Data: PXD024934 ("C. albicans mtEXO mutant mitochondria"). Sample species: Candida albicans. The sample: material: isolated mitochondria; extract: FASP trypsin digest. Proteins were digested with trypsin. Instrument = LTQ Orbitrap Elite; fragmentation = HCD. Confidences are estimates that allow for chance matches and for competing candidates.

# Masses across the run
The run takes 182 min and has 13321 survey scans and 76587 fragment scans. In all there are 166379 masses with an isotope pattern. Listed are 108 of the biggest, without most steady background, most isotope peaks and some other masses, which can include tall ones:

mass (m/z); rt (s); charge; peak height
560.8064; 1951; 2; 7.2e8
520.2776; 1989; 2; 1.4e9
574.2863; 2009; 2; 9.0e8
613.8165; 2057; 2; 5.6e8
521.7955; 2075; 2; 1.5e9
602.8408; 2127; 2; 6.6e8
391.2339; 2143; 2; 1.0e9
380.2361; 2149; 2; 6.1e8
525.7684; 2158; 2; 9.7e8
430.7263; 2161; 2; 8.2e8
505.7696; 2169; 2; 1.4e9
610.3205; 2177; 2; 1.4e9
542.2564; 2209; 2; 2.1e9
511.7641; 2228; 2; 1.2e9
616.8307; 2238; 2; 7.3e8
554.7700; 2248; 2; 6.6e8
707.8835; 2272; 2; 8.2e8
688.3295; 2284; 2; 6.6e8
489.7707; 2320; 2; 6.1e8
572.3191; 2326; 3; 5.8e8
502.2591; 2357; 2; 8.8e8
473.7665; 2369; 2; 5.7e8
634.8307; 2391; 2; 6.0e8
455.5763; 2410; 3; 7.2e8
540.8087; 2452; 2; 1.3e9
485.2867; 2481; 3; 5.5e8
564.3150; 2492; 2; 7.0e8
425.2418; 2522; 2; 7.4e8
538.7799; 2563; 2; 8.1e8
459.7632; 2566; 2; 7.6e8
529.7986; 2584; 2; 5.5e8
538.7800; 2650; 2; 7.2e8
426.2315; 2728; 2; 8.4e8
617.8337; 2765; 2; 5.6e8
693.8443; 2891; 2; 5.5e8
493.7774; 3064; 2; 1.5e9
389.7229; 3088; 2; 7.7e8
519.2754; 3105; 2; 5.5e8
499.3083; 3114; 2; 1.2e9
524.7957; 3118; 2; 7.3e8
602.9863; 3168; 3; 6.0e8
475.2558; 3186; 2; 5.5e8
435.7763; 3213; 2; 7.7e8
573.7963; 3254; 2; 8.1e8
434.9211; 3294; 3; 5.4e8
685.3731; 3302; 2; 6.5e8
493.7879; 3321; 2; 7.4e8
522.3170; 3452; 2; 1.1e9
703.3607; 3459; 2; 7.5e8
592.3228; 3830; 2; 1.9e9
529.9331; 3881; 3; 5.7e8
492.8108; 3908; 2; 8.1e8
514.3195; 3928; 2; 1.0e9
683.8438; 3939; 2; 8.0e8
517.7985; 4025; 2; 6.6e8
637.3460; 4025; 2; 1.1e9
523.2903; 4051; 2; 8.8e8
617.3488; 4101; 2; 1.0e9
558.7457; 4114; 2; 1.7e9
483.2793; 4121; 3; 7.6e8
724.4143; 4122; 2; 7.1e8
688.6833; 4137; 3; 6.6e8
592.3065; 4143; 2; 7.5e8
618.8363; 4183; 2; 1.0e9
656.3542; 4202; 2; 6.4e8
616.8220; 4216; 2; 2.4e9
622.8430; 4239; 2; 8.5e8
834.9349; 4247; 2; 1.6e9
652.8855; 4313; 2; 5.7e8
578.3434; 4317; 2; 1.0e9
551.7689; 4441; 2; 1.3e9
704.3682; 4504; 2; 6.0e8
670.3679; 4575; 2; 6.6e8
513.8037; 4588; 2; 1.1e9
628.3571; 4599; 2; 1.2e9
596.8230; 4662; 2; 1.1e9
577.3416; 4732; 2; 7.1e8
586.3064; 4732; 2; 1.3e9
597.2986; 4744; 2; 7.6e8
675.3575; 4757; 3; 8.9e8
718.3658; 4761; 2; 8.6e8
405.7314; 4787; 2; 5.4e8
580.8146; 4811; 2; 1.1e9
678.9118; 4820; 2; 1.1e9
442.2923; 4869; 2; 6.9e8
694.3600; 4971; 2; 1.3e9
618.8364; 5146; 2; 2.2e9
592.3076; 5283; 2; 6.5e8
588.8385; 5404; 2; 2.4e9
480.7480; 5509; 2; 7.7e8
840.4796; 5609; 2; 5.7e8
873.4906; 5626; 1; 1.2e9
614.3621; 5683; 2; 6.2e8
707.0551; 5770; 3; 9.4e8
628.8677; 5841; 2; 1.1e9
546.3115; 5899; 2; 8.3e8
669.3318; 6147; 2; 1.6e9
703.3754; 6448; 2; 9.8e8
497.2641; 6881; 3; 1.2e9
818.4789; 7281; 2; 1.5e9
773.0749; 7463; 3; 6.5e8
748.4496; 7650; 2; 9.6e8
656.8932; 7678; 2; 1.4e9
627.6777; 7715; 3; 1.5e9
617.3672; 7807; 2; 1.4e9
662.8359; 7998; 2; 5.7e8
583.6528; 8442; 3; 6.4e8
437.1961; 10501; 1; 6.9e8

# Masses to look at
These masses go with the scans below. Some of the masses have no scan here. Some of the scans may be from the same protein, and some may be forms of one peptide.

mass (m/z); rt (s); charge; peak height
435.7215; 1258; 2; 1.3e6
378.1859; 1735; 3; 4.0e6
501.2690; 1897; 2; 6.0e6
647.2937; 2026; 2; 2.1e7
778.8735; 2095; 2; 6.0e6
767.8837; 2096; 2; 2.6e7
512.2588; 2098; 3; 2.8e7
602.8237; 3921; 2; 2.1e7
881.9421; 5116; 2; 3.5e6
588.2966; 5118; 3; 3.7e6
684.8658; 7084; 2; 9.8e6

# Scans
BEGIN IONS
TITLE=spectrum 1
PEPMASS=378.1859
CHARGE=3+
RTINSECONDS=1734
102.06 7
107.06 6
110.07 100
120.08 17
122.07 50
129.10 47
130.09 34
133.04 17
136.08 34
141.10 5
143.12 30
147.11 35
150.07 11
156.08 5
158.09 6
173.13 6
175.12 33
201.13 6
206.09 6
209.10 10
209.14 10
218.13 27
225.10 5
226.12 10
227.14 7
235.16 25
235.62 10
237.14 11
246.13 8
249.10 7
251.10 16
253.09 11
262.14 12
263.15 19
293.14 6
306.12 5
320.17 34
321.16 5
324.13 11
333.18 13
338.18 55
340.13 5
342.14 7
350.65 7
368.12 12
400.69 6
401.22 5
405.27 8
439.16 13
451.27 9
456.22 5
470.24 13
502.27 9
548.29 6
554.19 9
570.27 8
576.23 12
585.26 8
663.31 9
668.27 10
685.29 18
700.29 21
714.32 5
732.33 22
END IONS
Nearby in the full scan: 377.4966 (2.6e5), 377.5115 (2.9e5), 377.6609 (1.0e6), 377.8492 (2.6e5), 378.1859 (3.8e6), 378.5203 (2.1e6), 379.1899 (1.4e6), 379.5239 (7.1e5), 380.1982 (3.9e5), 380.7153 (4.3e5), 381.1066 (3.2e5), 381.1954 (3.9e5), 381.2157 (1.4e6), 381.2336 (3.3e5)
Proposed peptide: QKDFGSHADK, probability 0.90
Labelled peaks: 110.07 immonium H; 129.10 y1-18; 147.11 y1; 130.09 y1-17; 120.08 immonium F; 333.18 y3; 470.24 y4; 262.14 y2; 324.13 int. HAD; 235.62 y4^2+; 663.31 b6; 400.69 b7^2+

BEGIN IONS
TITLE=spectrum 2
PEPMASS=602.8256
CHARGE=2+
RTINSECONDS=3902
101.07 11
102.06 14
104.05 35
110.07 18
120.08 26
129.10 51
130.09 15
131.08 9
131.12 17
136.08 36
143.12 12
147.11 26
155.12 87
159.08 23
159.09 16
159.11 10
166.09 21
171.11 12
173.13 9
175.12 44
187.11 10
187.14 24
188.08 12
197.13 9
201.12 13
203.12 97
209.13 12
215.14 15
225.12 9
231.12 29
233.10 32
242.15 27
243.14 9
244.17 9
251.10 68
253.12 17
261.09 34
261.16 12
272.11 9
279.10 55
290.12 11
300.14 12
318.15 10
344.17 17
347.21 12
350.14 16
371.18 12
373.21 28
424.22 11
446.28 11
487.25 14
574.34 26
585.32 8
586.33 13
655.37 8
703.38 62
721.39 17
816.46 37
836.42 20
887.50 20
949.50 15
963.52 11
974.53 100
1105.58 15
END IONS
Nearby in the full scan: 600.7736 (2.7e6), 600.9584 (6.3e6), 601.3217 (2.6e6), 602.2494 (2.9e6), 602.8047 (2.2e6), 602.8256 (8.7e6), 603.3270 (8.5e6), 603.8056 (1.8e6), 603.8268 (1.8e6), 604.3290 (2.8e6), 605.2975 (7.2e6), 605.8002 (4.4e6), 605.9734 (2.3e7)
Proposed peptide: VMSAIEQVTAR, probability 0.99
Labelled peaks: 974.53 y9; 203.12 a2; 703.38 y6; 175.12 y1; 816.46 y7; 104.05 immonium M; 231.12 b2; 574.34 y5; 887.50 y8; 1105.58 y10; 102.06 immonium E; 347.21 y3; 300.14 b3-18; 446.28 y4; 101.07 immonium Q; 290.12 int. MSA; 318.15 b3; 272.11 int. MSA-18

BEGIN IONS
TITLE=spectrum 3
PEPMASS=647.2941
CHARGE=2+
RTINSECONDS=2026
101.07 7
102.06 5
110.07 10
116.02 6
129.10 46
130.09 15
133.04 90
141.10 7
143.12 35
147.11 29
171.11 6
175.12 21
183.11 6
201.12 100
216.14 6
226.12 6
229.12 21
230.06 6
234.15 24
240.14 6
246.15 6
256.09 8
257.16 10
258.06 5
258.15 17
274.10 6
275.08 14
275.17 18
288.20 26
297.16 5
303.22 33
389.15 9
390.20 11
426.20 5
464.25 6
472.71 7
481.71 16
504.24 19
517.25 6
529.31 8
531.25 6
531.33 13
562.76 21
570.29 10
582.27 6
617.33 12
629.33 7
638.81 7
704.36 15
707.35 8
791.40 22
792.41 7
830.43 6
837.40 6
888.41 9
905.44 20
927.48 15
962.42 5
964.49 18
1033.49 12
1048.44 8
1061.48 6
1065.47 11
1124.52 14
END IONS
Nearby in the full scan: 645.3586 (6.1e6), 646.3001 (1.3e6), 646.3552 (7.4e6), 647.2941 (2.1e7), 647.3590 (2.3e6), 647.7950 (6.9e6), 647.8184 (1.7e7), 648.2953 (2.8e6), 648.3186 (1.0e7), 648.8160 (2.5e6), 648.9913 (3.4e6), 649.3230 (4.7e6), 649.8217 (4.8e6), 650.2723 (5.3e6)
Proposed peptide: DLC(cam)NSSLNDQK, probability 0.99
Labelled peaks: 201.12 a2; 133.04 immonium C(cam); 129.10 y1-18; 147.11 y1; 791.40 y7; 229.12 b2; 905.44 y8; 504.24 y4; 275.17 y2; 258.15 y2-17; 704.36 y6; 130.09 y1-17; 617.33 y5; 1065.47 y9; 390.20 y3; 257.16 y2-18; 389.15 b3; 888.41 y8-17; 1048.44 y9-17; 101.07 immonium Q

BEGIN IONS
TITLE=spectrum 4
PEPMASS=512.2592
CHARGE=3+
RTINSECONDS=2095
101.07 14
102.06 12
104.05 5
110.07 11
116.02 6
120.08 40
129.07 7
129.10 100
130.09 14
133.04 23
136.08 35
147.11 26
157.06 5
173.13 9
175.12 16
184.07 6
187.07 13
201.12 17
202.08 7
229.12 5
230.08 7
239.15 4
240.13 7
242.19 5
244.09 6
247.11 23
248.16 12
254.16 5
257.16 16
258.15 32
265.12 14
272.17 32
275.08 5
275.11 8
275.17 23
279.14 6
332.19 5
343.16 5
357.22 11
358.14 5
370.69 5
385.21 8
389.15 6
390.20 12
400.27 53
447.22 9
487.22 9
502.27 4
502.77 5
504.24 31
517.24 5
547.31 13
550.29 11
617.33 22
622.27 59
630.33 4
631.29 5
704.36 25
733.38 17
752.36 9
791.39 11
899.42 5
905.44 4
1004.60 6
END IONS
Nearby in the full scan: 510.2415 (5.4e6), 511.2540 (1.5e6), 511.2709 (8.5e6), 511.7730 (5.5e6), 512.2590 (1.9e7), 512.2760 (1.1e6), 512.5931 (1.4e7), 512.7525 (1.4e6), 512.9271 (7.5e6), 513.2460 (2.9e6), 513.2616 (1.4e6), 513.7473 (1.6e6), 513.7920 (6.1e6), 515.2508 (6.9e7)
Compared with scan 3, the neutral mass is about 241.18 Da heavier. Shared peaks include that scan's y1, y2, y3, y4, y5, y6, y7 and y8. Moved by the same mass: that scan's b3 to 630.33 (b5 here).
Proposed peptide: IKDLC(cam)NSSLNDQK, probability 0.99
Labelled peaks: 129.10 y1-18; 258.15 y2-17; 504.24 y4; 147.11 y1; 704.36 y6; 133.04 immonium C(cam); 275.17 y2; 617.33 y5; 257.16 y2-18; 101.07 immonium Q; 130.09 y1-17; 390.20 y3; 791.39 y7; 357.22 b3; 487.22 y4-17; 389.15 int. DLC(cam); 358.14 int. NDQ; 242.19 b2; 343.16 int. LND; 517.24 int. KDLC(cam); 630.33 b5; 905.44 y8

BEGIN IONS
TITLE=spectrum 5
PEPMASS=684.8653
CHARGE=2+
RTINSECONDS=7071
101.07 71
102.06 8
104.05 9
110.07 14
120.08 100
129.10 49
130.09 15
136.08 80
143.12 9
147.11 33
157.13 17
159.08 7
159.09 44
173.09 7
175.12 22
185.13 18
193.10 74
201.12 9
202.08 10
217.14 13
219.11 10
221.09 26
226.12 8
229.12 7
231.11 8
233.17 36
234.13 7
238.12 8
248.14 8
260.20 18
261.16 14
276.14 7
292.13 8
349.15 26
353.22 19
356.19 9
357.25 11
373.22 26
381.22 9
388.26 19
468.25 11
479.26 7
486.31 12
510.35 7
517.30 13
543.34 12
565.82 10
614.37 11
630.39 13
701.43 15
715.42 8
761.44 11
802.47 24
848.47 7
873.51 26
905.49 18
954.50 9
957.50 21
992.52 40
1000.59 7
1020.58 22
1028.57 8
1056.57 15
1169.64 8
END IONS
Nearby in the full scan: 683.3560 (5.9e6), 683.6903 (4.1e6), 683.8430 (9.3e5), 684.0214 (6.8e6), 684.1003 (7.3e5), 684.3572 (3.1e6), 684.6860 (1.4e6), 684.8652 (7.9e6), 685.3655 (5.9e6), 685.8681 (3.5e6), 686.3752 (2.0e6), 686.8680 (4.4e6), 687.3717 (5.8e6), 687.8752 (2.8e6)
Proposed peptide: GYQFATALEGALK, probability 0.99
Labelled peaks: 120.08 immonium F; 136.08 immonium Y; 193.10 a2; 101.07 immonium Q; 129.10 y1-18; 147.11 y1; 349.15 b3; 873.51 y9; 221.09 b2; 802.47 y8; 1020.58 y10; 388.26 y4; 185.13 int. AL; 260.20 y2; 157.13 int. AL-28; 130.09 y1-17; 701.43 y7; 630.39 y6; 517.30 y5; 565.82 y11-18^2+; 219.11 int. FA; 248.14 int. QF-28; 292.13 int. YQ; 102.06 immonium E; 173.09 int. AT; 276.14 int. QF

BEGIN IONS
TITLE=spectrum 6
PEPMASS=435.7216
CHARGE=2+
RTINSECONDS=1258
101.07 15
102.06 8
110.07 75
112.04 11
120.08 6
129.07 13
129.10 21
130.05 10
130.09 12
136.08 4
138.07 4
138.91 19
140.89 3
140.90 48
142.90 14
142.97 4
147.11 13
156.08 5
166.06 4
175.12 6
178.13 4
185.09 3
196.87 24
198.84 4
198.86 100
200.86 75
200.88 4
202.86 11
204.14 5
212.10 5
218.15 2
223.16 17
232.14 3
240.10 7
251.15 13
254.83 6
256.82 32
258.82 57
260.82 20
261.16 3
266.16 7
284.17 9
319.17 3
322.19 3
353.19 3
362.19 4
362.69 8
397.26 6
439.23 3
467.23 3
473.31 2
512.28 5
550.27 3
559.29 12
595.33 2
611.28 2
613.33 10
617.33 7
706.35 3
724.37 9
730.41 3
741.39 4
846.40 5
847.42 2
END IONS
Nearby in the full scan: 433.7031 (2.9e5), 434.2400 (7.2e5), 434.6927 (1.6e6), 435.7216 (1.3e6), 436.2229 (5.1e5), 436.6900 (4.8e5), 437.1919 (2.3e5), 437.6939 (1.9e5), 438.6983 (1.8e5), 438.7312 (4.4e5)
Proposed peptide: (ac)-SQTDLHK, probability 0.99
Labelled peaks: 110.07 immonium H; 129.10 y1-18; 101.07 immonium Q; 147.11 y1; 130.09 y1-17; 130.05 b1; 613.33 y5; 284.17 y2; 724.37 y6-17; 102.06 a1; 362.69 y6-17^2+; 240.10 b2-18; 266.16 y2-18; 397.26 y3; 512.28 y4; 362.19 y6-18^2+; 741.39 y6; 467.23 int. TDLH; 595.33 y5-18

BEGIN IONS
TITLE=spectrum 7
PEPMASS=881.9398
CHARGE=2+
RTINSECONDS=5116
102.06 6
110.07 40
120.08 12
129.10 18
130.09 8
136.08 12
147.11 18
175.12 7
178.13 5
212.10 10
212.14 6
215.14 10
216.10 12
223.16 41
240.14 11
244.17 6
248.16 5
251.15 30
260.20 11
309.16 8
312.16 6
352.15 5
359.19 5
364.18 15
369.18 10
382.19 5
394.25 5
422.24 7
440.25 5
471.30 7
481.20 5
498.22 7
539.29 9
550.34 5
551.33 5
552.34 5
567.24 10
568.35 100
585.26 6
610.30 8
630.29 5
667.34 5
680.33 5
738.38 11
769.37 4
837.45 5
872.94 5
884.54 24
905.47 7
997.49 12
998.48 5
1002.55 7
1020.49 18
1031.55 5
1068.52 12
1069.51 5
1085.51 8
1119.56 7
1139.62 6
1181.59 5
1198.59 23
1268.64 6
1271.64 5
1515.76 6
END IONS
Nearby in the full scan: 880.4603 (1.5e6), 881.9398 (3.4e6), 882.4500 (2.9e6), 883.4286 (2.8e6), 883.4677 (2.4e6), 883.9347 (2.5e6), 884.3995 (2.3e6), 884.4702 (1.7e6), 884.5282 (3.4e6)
Proposed peptide: EISYMHSEGVLAGELK, probability 0.90
Labelled peaks: 110.07 immonium H; 129.10 y1-18; 147.11 y1; 136.08 immonium Y; 260.20 y2; 215.14 a2; 130.09 y1-17; 1002.55 y10; 102.06 a1; 312.16 b3-18; 1139.62 y11; 872.94 precursor-18^2+

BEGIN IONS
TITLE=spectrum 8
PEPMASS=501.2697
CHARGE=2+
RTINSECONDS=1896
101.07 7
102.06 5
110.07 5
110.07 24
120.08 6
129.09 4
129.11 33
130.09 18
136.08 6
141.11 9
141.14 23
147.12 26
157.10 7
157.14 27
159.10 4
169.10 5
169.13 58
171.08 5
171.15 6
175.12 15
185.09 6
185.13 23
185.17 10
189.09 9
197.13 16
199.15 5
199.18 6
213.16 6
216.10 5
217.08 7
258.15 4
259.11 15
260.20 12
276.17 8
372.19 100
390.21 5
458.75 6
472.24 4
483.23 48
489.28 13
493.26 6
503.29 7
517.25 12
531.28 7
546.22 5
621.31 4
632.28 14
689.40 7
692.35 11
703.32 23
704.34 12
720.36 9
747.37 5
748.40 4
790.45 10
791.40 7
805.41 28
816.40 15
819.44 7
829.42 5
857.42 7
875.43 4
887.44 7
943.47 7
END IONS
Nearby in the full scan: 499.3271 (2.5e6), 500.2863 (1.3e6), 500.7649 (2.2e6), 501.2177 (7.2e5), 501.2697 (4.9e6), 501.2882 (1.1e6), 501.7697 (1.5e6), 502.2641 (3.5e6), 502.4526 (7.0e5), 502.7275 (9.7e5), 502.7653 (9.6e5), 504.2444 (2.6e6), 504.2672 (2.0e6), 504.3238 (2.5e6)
Proposed peptide: LALADNNNR selected as M+1, probability 0.90
Labelled peaks: 157.14 a2; 185.13 b2; 703.32 y6; 175.12 y1; 816.40 y7; 632.28 y5; 517.25 y4; 887.44 y8

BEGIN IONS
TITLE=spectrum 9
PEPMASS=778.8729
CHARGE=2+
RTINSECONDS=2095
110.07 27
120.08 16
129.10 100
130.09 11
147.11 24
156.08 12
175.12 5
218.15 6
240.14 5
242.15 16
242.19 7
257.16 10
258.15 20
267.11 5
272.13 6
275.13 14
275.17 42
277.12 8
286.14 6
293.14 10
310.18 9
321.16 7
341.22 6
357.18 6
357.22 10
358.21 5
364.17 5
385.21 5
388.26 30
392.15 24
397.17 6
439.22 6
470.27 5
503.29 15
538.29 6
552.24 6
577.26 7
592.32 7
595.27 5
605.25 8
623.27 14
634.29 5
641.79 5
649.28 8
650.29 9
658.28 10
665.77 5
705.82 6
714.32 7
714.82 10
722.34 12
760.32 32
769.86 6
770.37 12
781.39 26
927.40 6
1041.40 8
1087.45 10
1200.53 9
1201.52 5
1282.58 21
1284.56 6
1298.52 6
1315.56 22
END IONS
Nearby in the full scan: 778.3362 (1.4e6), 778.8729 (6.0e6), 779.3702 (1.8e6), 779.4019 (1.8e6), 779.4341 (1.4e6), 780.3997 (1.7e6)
Against scan 4, this peptide measures about 21.98 Da heavier. Recurring here: scan 4's b2, b3, y1 and y2.
Proposed peptide: IKDLC(cam)NSSLNDQK with a sodium ion in place of a proton (+21.982 Da); the site is not settled, probability 0.90
Labelled peaks: 129.10 y1-18; 275.17 y2; 147.11 y1; 1315.56 y11; 1282.58 b11; 258.15 y2-17; 722.34 y12^2+; 770.37 precursor-17^2+; 130.09 y1-17; 357.22 b3; 257.16 y2-18; 1087.45 y9; 658.28 y11^2+; 1200.53 y10; 649.28 y11-18^2+; 242.19 b2; 1298.52 y11-17; 769.86 precursor-18^2+; 705.82 b12^2+; 641.79 b11^2+; 364.17 b6-17^2+

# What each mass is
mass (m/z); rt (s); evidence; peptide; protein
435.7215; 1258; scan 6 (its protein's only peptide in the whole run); (ac)-SQTDLHK; V-SNARE coiled-coil homology domain-containing protein (A0A1D8PG36) (rests on one peptide)
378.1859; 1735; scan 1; QKDFGSHADK; JAB1
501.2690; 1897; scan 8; LALADNNNR selected as M+1; -
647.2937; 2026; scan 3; DLC(cam)NSSLNDQK; GFA1
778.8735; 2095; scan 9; IKDLC(cam)NSSLNDQK with a sodium ion in place of a proton (+21.982 Da); the site is not settled; GFA1
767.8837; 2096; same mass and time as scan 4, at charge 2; IKDLC(cam)NSSLNDQK; GFA1
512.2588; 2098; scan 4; IKDLC(cam)NSSLNDQK; GFA1
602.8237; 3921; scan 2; VMSAIEQVTAR; GFA1
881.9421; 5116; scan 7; EISYMHSEGVLAGELK; GFA1
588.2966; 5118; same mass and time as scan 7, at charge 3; EISYMHSEGVLAGELK; GFA1
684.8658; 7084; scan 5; GYQFATALEGALK; GFA1

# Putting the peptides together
- Scans 2, 3, 4, 5, 7 and 9: 5 peptides of Glutamine--fructose-6-phosphate aminotransferase [isomerizing] (GFA1, P53704). These scans cover residues 557-569, 577-589, 592-607 and 633-643 of its 713 residues.